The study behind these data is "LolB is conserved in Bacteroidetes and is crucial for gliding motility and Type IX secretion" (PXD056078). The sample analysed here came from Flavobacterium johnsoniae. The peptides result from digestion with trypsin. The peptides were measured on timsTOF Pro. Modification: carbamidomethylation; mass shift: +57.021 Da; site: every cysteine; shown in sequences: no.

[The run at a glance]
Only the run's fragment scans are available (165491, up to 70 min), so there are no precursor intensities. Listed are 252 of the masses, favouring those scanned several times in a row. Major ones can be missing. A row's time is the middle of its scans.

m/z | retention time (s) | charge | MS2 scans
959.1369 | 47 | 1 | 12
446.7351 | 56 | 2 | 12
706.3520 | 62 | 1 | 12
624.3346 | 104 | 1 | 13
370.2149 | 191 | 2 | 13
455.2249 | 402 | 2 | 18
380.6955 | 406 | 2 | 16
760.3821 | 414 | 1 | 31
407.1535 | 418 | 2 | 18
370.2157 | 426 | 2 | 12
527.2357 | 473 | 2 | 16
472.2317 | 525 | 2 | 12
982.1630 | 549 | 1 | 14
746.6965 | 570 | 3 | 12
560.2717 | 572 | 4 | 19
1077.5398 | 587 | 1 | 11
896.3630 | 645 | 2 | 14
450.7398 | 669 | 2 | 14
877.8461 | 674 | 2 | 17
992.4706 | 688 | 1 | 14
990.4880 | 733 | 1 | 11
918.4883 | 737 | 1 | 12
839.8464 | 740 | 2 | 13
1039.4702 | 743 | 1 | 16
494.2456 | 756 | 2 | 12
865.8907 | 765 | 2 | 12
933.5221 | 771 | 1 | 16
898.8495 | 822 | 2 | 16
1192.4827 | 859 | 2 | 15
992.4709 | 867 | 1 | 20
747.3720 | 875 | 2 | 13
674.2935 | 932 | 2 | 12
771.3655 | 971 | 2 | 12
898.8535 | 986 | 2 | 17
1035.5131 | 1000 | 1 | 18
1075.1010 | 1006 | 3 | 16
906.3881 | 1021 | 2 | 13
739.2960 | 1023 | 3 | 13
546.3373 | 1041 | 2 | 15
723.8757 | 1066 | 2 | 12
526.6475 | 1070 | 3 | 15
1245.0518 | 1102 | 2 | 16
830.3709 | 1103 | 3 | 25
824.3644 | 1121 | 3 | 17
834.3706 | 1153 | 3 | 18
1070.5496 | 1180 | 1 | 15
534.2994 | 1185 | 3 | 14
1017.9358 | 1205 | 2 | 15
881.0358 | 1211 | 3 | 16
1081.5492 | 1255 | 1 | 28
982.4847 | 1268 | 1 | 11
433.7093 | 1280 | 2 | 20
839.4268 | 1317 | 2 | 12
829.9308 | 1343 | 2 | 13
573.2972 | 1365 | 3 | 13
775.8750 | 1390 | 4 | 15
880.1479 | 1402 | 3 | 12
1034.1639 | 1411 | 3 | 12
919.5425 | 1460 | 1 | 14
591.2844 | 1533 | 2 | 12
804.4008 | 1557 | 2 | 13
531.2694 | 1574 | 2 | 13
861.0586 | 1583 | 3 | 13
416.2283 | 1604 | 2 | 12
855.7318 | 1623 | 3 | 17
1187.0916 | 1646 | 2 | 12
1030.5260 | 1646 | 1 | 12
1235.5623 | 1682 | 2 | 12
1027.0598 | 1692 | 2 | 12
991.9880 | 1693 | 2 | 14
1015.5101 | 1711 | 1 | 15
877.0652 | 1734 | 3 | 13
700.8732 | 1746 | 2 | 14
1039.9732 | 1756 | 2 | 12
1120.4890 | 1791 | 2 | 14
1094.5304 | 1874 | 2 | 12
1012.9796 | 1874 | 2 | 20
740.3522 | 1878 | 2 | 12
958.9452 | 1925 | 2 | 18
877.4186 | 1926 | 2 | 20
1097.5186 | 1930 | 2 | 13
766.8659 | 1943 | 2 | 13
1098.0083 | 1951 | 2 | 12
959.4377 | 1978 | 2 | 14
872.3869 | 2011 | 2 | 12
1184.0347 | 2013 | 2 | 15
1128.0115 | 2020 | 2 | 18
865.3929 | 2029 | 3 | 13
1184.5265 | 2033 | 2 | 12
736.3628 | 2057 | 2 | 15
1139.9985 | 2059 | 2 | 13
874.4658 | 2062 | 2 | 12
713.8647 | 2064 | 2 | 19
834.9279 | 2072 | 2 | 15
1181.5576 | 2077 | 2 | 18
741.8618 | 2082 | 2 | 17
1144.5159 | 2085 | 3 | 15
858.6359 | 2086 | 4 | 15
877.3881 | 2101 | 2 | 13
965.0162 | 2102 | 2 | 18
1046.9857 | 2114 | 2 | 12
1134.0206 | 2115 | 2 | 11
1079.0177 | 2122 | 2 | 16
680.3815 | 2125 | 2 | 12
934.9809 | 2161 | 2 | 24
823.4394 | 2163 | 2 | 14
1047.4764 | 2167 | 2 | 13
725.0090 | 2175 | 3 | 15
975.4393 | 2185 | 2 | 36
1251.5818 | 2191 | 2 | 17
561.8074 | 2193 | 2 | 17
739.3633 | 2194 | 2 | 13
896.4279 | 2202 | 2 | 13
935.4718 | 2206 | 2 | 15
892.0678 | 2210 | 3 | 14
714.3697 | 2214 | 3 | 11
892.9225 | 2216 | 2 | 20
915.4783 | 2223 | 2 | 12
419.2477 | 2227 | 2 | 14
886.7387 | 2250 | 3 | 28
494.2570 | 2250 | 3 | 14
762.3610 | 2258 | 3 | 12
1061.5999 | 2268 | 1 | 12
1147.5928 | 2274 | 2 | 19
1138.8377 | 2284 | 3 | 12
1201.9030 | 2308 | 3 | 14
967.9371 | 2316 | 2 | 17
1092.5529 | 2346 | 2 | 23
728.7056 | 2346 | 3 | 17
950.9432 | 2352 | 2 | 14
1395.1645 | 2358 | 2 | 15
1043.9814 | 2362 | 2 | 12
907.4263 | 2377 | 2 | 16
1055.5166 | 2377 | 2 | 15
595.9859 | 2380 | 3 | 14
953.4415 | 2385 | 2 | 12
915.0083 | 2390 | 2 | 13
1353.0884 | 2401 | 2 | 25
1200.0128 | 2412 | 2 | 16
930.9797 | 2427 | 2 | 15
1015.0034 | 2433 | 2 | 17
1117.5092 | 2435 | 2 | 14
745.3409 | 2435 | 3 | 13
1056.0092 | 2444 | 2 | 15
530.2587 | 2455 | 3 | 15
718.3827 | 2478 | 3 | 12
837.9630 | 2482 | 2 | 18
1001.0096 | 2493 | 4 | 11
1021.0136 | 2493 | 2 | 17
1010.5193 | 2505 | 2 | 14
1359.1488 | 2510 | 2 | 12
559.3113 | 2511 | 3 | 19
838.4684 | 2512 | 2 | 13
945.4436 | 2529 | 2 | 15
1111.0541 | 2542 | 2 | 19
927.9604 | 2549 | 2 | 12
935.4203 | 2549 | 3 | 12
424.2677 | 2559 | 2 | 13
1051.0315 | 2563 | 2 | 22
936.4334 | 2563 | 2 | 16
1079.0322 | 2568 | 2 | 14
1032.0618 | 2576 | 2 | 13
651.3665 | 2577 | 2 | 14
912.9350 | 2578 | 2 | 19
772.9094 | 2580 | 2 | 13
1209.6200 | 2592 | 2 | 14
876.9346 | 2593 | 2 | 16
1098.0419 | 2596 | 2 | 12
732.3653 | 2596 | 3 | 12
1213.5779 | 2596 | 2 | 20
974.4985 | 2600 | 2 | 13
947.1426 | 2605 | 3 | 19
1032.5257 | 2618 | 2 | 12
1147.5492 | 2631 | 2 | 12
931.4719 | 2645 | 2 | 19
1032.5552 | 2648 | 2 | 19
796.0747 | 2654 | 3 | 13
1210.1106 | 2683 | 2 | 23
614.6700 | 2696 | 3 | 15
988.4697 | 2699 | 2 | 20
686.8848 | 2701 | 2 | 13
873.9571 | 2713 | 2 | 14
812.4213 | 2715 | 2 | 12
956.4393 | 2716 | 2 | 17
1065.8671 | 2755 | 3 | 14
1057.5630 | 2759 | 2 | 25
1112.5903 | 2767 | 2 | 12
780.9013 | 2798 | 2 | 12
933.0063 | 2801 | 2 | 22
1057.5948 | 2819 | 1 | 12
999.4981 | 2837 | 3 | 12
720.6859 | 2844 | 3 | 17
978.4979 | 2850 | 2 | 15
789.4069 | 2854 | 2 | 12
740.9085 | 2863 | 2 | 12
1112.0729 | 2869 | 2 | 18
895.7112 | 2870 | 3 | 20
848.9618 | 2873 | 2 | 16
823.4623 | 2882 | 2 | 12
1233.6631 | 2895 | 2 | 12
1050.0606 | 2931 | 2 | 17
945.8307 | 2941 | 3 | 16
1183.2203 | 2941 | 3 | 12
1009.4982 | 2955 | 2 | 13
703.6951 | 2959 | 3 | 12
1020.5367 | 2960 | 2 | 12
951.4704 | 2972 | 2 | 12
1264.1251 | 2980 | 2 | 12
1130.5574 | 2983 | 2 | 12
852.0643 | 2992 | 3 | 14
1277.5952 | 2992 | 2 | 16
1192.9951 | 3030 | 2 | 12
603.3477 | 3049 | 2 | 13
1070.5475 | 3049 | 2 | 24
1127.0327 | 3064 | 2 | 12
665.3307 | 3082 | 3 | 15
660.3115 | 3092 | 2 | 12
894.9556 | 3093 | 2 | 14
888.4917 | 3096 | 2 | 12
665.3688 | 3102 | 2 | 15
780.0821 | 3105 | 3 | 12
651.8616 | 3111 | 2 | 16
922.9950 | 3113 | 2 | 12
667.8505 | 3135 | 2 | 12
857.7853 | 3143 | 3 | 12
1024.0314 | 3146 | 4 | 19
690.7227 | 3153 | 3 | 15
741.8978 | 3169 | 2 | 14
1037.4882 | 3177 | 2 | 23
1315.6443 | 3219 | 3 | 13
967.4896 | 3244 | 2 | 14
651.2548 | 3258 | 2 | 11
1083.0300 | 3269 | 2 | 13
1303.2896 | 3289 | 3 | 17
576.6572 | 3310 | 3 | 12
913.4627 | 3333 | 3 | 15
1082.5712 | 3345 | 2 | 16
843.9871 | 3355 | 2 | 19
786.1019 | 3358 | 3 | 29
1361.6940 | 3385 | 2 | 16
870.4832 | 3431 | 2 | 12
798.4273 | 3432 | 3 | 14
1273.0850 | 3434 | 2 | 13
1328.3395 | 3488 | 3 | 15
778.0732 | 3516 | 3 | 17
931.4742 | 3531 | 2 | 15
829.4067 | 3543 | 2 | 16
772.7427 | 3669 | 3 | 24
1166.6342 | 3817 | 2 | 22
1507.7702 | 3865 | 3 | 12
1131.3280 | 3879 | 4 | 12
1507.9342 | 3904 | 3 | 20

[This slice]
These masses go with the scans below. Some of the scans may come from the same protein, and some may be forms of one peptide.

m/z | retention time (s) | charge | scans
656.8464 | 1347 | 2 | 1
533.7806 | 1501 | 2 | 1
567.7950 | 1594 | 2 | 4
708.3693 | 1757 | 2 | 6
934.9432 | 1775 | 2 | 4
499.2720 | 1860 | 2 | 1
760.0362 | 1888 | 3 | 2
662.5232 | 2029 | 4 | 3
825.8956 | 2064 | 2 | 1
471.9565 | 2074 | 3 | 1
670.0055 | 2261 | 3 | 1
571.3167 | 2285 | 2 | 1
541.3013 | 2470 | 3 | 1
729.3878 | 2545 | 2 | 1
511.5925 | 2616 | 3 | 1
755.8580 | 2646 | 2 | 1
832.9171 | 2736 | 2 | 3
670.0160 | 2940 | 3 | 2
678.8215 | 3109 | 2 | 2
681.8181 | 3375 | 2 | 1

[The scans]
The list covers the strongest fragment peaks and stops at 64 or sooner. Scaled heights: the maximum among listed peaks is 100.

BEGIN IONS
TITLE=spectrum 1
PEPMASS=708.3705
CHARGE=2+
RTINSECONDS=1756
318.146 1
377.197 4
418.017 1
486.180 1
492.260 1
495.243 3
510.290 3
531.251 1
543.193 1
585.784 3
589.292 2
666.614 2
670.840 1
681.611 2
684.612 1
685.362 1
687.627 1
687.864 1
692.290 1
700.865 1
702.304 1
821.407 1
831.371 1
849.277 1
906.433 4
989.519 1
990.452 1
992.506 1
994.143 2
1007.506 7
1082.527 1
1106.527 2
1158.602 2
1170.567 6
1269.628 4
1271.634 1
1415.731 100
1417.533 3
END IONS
Proposed peptide: YGRPIFGDTYVK
Confidence: highly likely, 90%
Source protein: Antitoxin SocA-like Panacea domain-containing protein (Fjoh_3615, A5FDU0)
Matched peaks: 377.197 -> b3; 495.243 -> b9-H2O++; 510.290 -> y4; 585.784 -> b10++; 906.433 -> b8; 990.452 -> b9-NH3; 1007.506 -> b9; 1170.567 -> b10; 1269.628 -> b11; 1415.731 -> prec

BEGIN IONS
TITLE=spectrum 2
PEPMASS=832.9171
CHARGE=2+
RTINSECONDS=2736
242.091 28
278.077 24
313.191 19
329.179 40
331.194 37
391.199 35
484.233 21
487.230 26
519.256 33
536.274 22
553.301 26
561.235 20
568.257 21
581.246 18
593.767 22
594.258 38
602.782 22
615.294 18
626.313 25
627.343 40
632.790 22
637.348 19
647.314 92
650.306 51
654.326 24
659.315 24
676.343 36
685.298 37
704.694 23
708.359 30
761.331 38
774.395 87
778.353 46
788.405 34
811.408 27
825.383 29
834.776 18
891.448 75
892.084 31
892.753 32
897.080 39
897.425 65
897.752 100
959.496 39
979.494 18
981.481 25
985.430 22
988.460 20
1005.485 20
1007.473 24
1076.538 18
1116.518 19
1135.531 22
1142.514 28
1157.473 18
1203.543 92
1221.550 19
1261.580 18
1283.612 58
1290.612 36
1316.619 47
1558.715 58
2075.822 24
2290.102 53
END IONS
Proposed peptide: YINQQMINESIQLA
Confidence: almost certain, 99%
Source protein: Antitoxin SocA-like Panacea domain-containing protein (Fjoh_3615, A5FDU0)
Matched peaks: 329.179 -> int SIQ; 331.194 -> y3; 391.199 -> b3; 487.230 -> int QMIN; 519.256 -> b4; 647.314 -> b5; 761.331 -> b6-NH3; 774.395 -> y7; 778.353 -> b6; 891.448 -> b7; 988.460 -> b8-NH3; 1005.485 -> b8; 1116.518 -> b9-H2O; 1203.543 -> b10-H2O; 1221.550 -> b10; 1316.619 -> b11-H2O

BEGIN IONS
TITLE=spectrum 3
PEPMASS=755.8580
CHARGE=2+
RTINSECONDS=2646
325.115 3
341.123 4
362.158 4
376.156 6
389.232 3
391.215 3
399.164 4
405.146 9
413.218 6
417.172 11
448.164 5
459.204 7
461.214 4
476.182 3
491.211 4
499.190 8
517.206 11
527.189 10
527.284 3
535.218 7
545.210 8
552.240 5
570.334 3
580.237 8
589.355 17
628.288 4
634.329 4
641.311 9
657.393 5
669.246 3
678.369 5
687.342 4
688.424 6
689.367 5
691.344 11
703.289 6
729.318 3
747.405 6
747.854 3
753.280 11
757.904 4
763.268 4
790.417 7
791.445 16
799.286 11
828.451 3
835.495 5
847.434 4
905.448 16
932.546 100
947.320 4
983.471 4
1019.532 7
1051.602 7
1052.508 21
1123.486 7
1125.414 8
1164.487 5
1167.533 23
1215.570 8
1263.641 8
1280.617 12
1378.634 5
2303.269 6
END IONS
Proposed peptide: TELDFDVNDALMK
Confidence: almost certain, 99%
Source protein: DUF3754 domain-containing protein (Fjoh_1825, A5FIW5)
Matched peaks: 459.204 -> b4; 491.211 -> int LDFD; 691.344 -> y6; 703.289 -> b6-H2O; 790.417 -> y7; 1052.508 -> y9; 1167.533 -> y10; 1280.617 -> y11
Probably co-isolated: SASNGYPFVSIIEK (2+, m/z 756.39): 417.172 -> b5; 580.237 -> b6; 589.355 -> y5; 688.424 -> y6; 835.495 -> y7; 932.546 -> y8

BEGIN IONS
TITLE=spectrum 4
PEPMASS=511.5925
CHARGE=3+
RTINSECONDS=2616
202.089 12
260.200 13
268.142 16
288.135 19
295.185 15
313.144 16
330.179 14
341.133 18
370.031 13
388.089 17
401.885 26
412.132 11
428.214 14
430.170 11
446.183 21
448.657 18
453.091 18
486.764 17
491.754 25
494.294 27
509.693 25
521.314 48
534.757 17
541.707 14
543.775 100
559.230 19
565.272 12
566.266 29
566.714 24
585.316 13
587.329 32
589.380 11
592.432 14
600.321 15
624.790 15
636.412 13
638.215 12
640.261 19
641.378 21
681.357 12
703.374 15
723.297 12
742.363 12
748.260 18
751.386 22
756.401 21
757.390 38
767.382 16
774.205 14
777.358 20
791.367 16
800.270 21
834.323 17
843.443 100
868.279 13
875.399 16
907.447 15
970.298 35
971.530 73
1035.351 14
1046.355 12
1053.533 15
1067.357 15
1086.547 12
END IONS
Proposed peptide: EGFIDKSDFSIFK
Confidence: almost certain, 98%
Source protein: DUF3754 domain-containing protein (Fjoh_1825, A5FIW5)
Matched peaks: 494.294 -> y4; 543.775 -> y9++; 600.321 -> y10++; 641.378 -> y5; 756.401 -> y6; 971.530 -> y8; 1086.547 -> y9

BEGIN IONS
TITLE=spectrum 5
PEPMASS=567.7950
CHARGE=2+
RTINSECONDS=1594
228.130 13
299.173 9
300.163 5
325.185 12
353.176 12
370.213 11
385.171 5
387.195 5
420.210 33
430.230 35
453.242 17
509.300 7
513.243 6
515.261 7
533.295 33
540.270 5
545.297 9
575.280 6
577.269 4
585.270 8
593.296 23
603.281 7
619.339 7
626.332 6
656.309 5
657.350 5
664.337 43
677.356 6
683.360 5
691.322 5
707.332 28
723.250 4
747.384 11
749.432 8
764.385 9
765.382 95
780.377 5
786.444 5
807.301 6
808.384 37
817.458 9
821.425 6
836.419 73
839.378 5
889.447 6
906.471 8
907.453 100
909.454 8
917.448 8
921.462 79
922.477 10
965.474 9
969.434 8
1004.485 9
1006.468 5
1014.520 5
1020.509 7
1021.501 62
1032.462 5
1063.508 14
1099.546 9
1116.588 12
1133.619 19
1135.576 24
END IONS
Proposed peptide: no peptide assigned

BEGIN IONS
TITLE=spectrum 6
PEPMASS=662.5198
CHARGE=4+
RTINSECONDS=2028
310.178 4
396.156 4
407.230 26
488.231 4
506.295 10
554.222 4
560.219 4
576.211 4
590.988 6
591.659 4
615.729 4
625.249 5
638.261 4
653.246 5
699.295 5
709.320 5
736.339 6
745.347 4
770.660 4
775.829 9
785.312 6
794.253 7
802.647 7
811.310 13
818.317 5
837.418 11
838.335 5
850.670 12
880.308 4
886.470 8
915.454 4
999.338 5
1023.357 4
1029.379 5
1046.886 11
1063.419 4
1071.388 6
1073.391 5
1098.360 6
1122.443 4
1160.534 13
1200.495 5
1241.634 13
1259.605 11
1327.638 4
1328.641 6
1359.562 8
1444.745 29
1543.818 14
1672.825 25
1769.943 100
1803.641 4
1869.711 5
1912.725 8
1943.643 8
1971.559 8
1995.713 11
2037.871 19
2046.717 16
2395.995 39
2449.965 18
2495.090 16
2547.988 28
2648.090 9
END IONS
Proposed peptide: not identified

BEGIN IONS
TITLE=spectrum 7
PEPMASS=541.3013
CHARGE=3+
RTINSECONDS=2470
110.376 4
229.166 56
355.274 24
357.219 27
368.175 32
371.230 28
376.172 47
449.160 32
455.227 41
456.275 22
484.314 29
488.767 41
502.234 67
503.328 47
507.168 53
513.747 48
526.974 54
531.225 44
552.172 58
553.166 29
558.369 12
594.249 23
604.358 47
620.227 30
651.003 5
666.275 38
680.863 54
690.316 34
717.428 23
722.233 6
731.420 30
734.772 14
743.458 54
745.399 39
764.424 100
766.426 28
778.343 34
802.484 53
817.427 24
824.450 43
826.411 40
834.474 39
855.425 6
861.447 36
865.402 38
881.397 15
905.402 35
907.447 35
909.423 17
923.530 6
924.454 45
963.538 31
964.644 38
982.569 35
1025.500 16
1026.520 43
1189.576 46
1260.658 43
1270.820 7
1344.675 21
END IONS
Proposed peptide: IKEIITCDFEIIK
Confidence: highly likely, 90%
Source protein: FAD dependent oxidoreductase (Fjoh_1858, A5FIT3)
Matched peaks: 355.274 -> y3-H2O; 371.230 -> b3; 484.314 -> b4; 764.424 -> y6; 924.454 -> y7; 1025.500 -> y8

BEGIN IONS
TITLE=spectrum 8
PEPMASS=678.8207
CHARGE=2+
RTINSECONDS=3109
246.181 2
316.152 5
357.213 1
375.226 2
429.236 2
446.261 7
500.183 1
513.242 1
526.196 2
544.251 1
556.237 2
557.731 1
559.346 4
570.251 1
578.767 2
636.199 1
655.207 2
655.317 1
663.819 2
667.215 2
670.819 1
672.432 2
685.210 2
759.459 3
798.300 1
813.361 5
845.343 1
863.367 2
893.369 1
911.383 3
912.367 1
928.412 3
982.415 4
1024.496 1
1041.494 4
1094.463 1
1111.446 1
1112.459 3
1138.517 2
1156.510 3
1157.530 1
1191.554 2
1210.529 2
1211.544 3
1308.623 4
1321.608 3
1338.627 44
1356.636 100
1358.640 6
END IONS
Proposed peptide: no peptide assigned

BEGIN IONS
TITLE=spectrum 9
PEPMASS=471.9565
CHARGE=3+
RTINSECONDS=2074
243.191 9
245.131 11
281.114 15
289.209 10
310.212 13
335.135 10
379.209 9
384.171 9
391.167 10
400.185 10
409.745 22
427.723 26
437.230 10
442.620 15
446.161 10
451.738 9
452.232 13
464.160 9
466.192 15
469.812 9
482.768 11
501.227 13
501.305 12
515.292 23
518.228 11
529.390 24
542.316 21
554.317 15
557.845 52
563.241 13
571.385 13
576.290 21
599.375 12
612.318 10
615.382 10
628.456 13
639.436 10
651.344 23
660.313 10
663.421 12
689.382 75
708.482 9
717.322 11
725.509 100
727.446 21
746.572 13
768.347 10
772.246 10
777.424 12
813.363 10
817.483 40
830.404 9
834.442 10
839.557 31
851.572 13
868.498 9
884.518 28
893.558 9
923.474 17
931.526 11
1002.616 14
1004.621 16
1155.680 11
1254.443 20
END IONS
Proposed peptide: IAGGLYNPVILKR
Confidence: almost certain, 99%
Source protein: FAD dependent oxidoreductase (Fjoh_1858, A5FIT3)
Matched peaks: 529.390 -> y4; 615.382 -> y11++; 628.456 -> y5; 689.382 -> b7; 708.482 -> y6-NH3; 725.509 -> y6; 839.557 -> y7; 1002.616 -> y8; 1155.680 -> y10-NH3

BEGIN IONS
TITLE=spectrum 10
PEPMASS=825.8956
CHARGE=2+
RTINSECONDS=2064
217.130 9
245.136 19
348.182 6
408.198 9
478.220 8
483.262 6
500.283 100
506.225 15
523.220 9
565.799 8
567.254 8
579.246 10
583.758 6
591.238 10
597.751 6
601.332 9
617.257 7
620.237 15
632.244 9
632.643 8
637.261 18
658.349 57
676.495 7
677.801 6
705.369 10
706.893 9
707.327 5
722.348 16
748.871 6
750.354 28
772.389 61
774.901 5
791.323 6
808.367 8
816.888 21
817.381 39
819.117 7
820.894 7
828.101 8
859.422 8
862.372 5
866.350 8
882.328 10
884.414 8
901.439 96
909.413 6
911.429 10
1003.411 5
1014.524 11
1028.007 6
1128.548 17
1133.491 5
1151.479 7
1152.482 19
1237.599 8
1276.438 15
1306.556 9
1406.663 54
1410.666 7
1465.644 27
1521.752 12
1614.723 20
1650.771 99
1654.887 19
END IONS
Proposed peptide: MLYDNIENGTPIDR
Confidence: almost certain, 99%
Source protein: FAD dependent oxidoreductase (Fjoh_1858, A5FIT3)
Matched peaks: 245.136 -> b2; 408.198 -> b3; 483.262 -> y4-NH3; 500.283 -> y4; 506.225 -> int LYDN; 523.220 -> b4; 601.332 -> y5; 620.237 -> b5-NH3; 637.261 -> b5; 658.349 -> y6; 750.354 -> b6; 772.389 -> y7; 816.888 -> prec-H2O++; 817.381 -> prec-NH3++; 862.372 -> b7-NH3; 884.414 -> y8-NH3; 901.439 -> y8; 1014.524 -> y9; 1128.548 -> y10; 1133.491 -> b10-H2O; 1406.663 -> y12

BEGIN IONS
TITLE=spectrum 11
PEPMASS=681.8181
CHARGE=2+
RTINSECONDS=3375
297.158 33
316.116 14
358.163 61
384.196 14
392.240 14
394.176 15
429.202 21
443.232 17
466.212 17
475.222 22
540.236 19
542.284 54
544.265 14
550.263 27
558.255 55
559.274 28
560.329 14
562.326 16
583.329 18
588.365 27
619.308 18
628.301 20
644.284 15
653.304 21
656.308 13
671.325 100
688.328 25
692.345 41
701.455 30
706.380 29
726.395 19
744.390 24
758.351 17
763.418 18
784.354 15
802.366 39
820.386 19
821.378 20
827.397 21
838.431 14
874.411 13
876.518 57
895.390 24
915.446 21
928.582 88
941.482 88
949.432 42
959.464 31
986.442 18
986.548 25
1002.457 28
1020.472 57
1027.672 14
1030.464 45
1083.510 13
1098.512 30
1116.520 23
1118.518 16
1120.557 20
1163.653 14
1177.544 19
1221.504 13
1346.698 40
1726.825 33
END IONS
Proposed peptide: unknown

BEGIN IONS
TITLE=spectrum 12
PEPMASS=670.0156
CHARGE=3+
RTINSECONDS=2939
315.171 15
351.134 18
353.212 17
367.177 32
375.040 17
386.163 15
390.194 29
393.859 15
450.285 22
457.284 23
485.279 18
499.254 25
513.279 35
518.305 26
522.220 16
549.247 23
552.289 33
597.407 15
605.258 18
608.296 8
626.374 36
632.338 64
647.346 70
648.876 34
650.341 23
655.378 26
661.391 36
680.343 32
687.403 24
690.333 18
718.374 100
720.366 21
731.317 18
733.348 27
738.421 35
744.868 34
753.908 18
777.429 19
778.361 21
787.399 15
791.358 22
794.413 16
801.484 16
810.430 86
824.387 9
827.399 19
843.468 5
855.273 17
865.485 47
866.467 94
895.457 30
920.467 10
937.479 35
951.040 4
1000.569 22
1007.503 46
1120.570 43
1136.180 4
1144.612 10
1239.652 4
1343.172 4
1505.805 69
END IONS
Proposed peptide: EFLLEQQIAAFAEDKQK
Confidence: more likely than not, 65%
Source protein: DUF3754 domain-containing protein (Fjoh_1825, A5FIW5), if the peptide is right
Matched peaks: 315.171 -> y5-H2O++; 485.279 -> b4-H2O; 499.254 -> int LEQQ; 552.289 -> y10-NH3++; 632.338 -> b5; 647.346 -> y5; 680.343 -> y12-NH3++; 718.374 -> y6; 744.868 -> y13-NH3++; 866.467 -> y15++; 1007.503 -> y9

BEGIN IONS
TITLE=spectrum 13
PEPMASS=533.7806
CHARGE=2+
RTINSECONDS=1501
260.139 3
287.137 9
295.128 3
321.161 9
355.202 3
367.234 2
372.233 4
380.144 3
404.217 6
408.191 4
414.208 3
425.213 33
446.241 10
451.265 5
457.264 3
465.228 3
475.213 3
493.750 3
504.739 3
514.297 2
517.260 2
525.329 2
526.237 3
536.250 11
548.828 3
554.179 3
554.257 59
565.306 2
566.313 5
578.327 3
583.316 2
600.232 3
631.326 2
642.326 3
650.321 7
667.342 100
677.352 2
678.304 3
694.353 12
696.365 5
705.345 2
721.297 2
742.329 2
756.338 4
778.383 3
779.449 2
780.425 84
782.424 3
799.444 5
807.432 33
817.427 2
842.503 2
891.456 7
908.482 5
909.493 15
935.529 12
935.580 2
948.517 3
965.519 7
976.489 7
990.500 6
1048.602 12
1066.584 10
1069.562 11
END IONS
Proposed peptide: TGQLLESYR
Confidence: almost certain, 99%
Source protein: FAD dependent oxidoreductase (Fjoh_1858, A5FIT3)
Matched peaks: 287.137 -> b3; 321.161 -> y2-NH3; 380.144 -> int ESY; 408.191 -> y3-NH3; 425.213 -> y3; 536.250 -> y4-H2O; 554.257 -> y4; 650.321 -> y5-NH3; 667.342 -> y5; 780.425 -> y6; 891.456 -> y7-NH3; 908.482 -> y7

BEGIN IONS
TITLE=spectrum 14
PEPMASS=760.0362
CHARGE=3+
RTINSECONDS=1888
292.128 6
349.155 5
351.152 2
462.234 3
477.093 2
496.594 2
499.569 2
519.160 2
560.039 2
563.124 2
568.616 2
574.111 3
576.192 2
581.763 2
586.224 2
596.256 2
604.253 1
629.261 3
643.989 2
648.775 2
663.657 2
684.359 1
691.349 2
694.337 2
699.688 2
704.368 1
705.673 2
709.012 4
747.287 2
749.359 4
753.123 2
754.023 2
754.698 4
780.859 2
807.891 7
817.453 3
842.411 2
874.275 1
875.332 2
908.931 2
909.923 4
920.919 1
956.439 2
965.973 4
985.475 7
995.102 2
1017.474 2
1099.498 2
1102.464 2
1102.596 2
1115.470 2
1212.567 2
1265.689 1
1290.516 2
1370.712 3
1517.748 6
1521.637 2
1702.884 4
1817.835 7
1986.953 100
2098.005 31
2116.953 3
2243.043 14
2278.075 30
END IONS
Proposed peptide: YQGIDSPHDYGEVLHTGYVK
Confidence: highly likely, 90%
Source protein: FAD dependent oxidoreductase (Fjoh_1858, A5FIT3)
Matched peaks: 292.128 -> b2; 349.155 -> b3; 462.234 -> b4; 704.368 -> y6; 705.673 -> y19+++; 754.023 -> prec-H2O+++; 807.891 -> y14++; 817.453 -> y7; 842.411 -> y15-H2O++; 908.931 -> y16++; 985.475 -> y18-NH3++; 1102.596 -> y10; 1517.748 -> y13; 1986.953 -> y18; 2098.005 -> y19-NH3; 2278.075 -> prec

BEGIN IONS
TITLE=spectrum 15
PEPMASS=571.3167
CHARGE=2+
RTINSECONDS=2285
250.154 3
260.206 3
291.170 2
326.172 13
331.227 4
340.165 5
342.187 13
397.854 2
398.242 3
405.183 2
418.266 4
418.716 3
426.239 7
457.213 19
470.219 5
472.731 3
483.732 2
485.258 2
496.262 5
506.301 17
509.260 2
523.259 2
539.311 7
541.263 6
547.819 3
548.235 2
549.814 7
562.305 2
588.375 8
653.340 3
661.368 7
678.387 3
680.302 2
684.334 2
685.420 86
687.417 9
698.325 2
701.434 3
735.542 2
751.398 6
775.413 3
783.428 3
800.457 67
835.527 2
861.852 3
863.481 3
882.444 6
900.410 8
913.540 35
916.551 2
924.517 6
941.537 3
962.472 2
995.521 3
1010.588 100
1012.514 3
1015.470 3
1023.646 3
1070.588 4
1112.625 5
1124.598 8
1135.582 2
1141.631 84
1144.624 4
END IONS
Proposed peptide: MPIDPGSIALK
Confidence: almost certain, 99%
Source protein: DUF3754 domain-containing protein (Fjoh_1825, A5FIW5)
Matched peaks: 326.172 -> int PID; 342.187 -> b3; 426.239 -> int PGSIA; 457.213 -> b4; 588.375 -> y6; 680.302 -> b7-H2O; 685.420 -> y7; 698.325 -> b7; 783.428 -> y8-NH3; 800.457 -> y8; 882.444 -> b9; 913.540 -> y9; 995.521 -> b10; 1010.588 -> y10; 1141.631 -> prec

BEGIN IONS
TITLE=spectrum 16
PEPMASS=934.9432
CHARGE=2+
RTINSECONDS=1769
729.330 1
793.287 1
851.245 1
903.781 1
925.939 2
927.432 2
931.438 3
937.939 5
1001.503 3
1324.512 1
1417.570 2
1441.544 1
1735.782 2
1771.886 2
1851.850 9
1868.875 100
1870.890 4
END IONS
Proposed peptide: QNYALYDPDLSERER
Confidence: about even, 60%
Source protein: DUF3754 domain-containing protein (Fjoh_1825, A5FIW5), if the peptide is right
Matched peaks: 925.939 -> prec-H2O++; 1001.503 -> y8; 1868.875 -> prec

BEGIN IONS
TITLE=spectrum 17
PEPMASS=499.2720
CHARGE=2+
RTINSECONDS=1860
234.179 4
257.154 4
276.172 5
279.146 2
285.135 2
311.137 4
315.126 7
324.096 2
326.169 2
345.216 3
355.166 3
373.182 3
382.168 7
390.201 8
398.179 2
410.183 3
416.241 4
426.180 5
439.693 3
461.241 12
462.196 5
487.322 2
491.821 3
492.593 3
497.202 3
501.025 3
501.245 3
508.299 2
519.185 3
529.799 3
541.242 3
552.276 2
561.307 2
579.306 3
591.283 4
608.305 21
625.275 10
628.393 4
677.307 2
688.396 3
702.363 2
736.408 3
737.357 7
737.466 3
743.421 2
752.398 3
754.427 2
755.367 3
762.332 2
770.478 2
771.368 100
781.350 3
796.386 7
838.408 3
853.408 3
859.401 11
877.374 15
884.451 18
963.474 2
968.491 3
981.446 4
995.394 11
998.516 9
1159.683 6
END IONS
Proposed peptide: ILYFADQK
Confidence: almost certain, 99%
Source protein: Antitoxin SocA-like Panacea domain-containing protein (Fjoh_3615, A5FDU0)
Matched peaks: 311.137 -> int YF; 390.201 -> y3; 461.241 -> y4; 462.196 -> int FADQ; 497.202 -> int YFAD; 591.283 -> y5-NH3; 608.305 -> y5; 771.368 -> y6; 884.451 -> y7

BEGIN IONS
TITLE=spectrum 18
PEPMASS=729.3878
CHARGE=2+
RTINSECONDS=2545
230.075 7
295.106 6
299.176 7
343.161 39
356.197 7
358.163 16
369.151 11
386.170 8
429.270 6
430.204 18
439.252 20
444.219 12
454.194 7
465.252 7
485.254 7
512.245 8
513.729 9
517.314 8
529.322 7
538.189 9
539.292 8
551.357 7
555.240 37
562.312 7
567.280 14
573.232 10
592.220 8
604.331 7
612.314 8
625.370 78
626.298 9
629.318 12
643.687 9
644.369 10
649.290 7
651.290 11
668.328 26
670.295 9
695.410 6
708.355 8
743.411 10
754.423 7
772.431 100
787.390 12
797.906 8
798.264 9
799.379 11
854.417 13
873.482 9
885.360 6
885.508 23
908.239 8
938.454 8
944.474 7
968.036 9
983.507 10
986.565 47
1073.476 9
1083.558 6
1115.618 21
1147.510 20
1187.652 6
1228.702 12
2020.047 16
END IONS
Proposed peptide: NDLETIFPNAVPK
Confidence: almost certain, 99%
Source protein: DUF3754 domain-containing protein (Fjoh_1825, A5FIW5)
Matched peaks: 230.075 -> b2; 343.161 -> b3; 358.163 -> int DLE; 454.194 -> b4-H2O; 555.240 -> b5-H2O; 625.370 -> y6; 668.328 -> b6-H2O; 772.431 -> y7; 885.508 -> y8; 986.565 -> y9; 1115.618 -> y10; 1228.702 -> y11

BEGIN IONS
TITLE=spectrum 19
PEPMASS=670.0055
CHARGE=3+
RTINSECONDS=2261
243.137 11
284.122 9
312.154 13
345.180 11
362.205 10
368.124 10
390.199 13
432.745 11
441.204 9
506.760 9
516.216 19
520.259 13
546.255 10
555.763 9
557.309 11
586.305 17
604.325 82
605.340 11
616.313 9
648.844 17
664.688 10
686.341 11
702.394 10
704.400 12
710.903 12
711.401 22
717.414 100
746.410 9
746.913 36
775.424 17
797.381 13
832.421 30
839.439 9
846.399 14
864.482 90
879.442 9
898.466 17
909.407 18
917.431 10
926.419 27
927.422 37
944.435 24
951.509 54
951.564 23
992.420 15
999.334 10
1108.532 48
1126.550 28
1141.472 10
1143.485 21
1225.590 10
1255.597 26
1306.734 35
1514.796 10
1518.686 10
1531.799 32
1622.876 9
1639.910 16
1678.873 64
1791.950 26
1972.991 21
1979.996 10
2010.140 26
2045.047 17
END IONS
Proposed peptide: ESIEENKNLSFIELTNK
Confidence: highly likely, 90%
Source protein: Antitoxin SocA-like Panacea domain-containing protein (Fjoh_3615, A5FDU0)
Matched peaks: 312.154 -> b3-H2O; 345.180 -> y3-NH3; 362.205 -> y3; 432.745 -> y7++; 441.204 -> b4-H2O; 520.259 -> b9-H2O++; 604.325 -> y5; 702.394 -> y12-NH3++; 710.903 -> y12++; 717.414 -> y6; 775.424 -> y13++; 864.482 -> y7; 926.419 -> b8-H2O; 927.422 -> b8-NH3; 944.435 -> b8; 951.509 -> y8; 1126.550 -> b10-H2O; 1306.734 -> y11; 1531.799 -> y13-H2O; 1678.873 -> y14; 1791.950 -> y15

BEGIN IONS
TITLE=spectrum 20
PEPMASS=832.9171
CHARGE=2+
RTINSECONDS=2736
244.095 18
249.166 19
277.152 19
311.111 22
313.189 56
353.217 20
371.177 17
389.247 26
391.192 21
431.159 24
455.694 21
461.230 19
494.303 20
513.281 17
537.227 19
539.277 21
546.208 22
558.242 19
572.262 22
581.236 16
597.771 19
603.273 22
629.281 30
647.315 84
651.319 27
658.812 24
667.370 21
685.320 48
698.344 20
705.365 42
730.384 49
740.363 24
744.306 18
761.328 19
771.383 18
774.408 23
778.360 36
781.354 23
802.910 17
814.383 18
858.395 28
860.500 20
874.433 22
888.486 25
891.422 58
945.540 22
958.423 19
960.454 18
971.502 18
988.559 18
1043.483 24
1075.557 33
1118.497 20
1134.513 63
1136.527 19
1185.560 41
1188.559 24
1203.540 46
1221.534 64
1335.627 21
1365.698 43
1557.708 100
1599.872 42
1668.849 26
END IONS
Same precursor as scan 2 and at about the same time. The peaks in common include scan 2's b3, b5, b6, b10 and y7.
Proposed peptide: YINQQMINESIQLA
Confidence: almost certain, 99%
Source protein: Antitoxin SocA-like Panacea domain-containing protein (Fjoh_3615, A5FDU0)
Matched peaks: 277.152 -> b2; 391.192 -> b3; 647.315 -> b5; 761.328 -> b6-NH3; 774.408 -> y7; 778.360 -> b6; 891.422 -> b7; 1134.513 -> b9; 1203.540 -> b10-H2O; 1221.534 -> b10

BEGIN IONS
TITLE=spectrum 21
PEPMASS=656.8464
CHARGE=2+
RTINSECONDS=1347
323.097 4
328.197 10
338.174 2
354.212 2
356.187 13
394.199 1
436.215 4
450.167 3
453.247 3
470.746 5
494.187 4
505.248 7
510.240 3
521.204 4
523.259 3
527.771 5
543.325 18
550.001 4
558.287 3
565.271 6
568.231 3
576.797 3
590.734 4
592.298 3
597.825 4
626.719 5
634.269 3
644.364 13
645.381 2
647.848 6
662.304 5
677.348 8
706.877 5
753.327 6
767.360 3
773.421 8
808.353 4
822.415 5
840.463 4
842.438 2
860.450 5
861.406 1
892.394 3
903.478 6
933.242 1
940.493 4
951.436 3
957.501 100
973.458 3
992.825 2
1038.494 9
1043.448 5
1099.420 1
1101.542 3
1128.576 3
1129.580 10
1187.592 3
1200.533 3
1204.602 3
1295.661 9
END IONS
Proposed peptide: LAGNPSETPSLAR
Confidence: almost certain, 99%
Source protein: DUF5683 domain-containing protein (SAMN05444388_101744, A0A1M6Q916)
Matched peaks: 328.197 -> a4; 356.187 -> b4; 436.215 -> b5-NH3; 453.247 -> b5; 470.746 -> y9-NH3++; 523.259 -> b6-NH3; 527.771 -> y10-NH3++; 543.325 -> y5; 644.364 -> y6; 647.848 -> prec-H2O++; 753.327 -> b8-NH3; 773.421 -> y7; 842.438 -> y8-H2O; 860.450 -> y8; 957.501 -> y9; 1128.576 -> y11

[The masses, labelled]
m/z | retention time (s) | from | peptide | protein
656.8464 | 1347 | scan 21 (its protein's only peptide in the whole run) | LAGNPSETPSLAR | DUF5683 domain-containing protein (A0A1M6Q916) (rests on one peptide)
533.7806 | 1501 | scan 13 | TGQLLESYR | FAD dependent oxidoreductase (A5FIT3)
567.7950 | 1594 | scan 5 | unknown | -
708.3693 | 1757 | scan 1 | YGRPIFGDTYVK | Antitoxin SocA-like Panacea domain-containing protein (A5FDU0)
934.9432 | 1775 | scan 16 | QNYALYDPDLSERER (uncertain) | DUF3754 domain-containing protein (A5FIW5), if the peptide is right
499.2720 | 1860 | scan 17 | ILYFADQK | Antitoxin SocA-like Panacea domain-containing protein (A5FDU0)
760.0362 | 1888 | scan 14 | YQGIDSPHDYGEVLHTGYVK | FAD dependent oxidoreductase (A5FIT3)
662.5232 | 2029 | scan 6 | unknown | -
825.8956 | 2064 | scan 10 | MLYDNIENGTPIDR | FAD dependent oxidoreductase (A5FIT3)
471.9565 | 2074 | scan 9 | IAGGLYNPVILKR | FAD dependent oxidoreductase (A5FIT3)
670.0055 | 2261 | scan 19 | ESIEENKNLSFIELTNK | Antitoxin SocA-like Panacea domain-containing protein (A5FDU0)
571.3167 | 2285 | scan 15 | MPIDPGSIALK | DUF3754 domain-containing protein (A5FIW5)
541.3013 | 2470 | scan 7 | IKEIITCDFEIIK | FAD dependent oxidoreductase (A5FIT3)
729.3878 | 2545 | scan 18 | NDLETIFPNAVPK | DUF3754 domain-containing protein (A5FIW5)
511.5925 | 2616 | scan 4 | EGFIDKSDFSIFK | DUF3754 domain-containing protein (A5FIW5)
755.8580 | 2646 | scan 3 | TELDFDVNDALMK | DUF3754 domain-containing protein (A5FIW5)
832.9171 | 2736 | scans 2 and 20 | YINQQMINESIQLA | Antitoxin SocA-like Panacea domain-containing protein (A5FDU0)
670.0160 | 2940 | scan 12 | EFLLEQQIAAFAEDKQK (uncertain) | DUF3754 domain-containing protein (A5FIW5), if the peptide is right
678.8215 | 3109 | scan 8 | unknown | -
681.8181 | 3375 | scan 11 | unknown | -

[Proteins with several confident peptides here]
- Scans 1, 2, 17, 19 and 20: 4 peptides of Antitoxin SocA-like Panacea domain-containing protein (Fjoh_3615, A5FDU0). These scans cover residues 33-40, 45-56, 110-126 and 157-170 of its 170 residues.
- Scans 3, 4, 15 and 18: 4 peptides of DUF3754 domain-containing protein (Fjoh_1825, A5FIW5). These scans cover residues 71-83, 181-191, 199-211 and 358-370 of its 409 residues. Scans 12 and 16 may belong here too.
- Scans 7, 9, 10, 13 and 14: 5 peptides of FAD dependent oxidoreductase (Fjoh_1858, A5FIT3). These scans cover residues 40-52, 122-150, 267-279 and 324-337 of its 357 residues.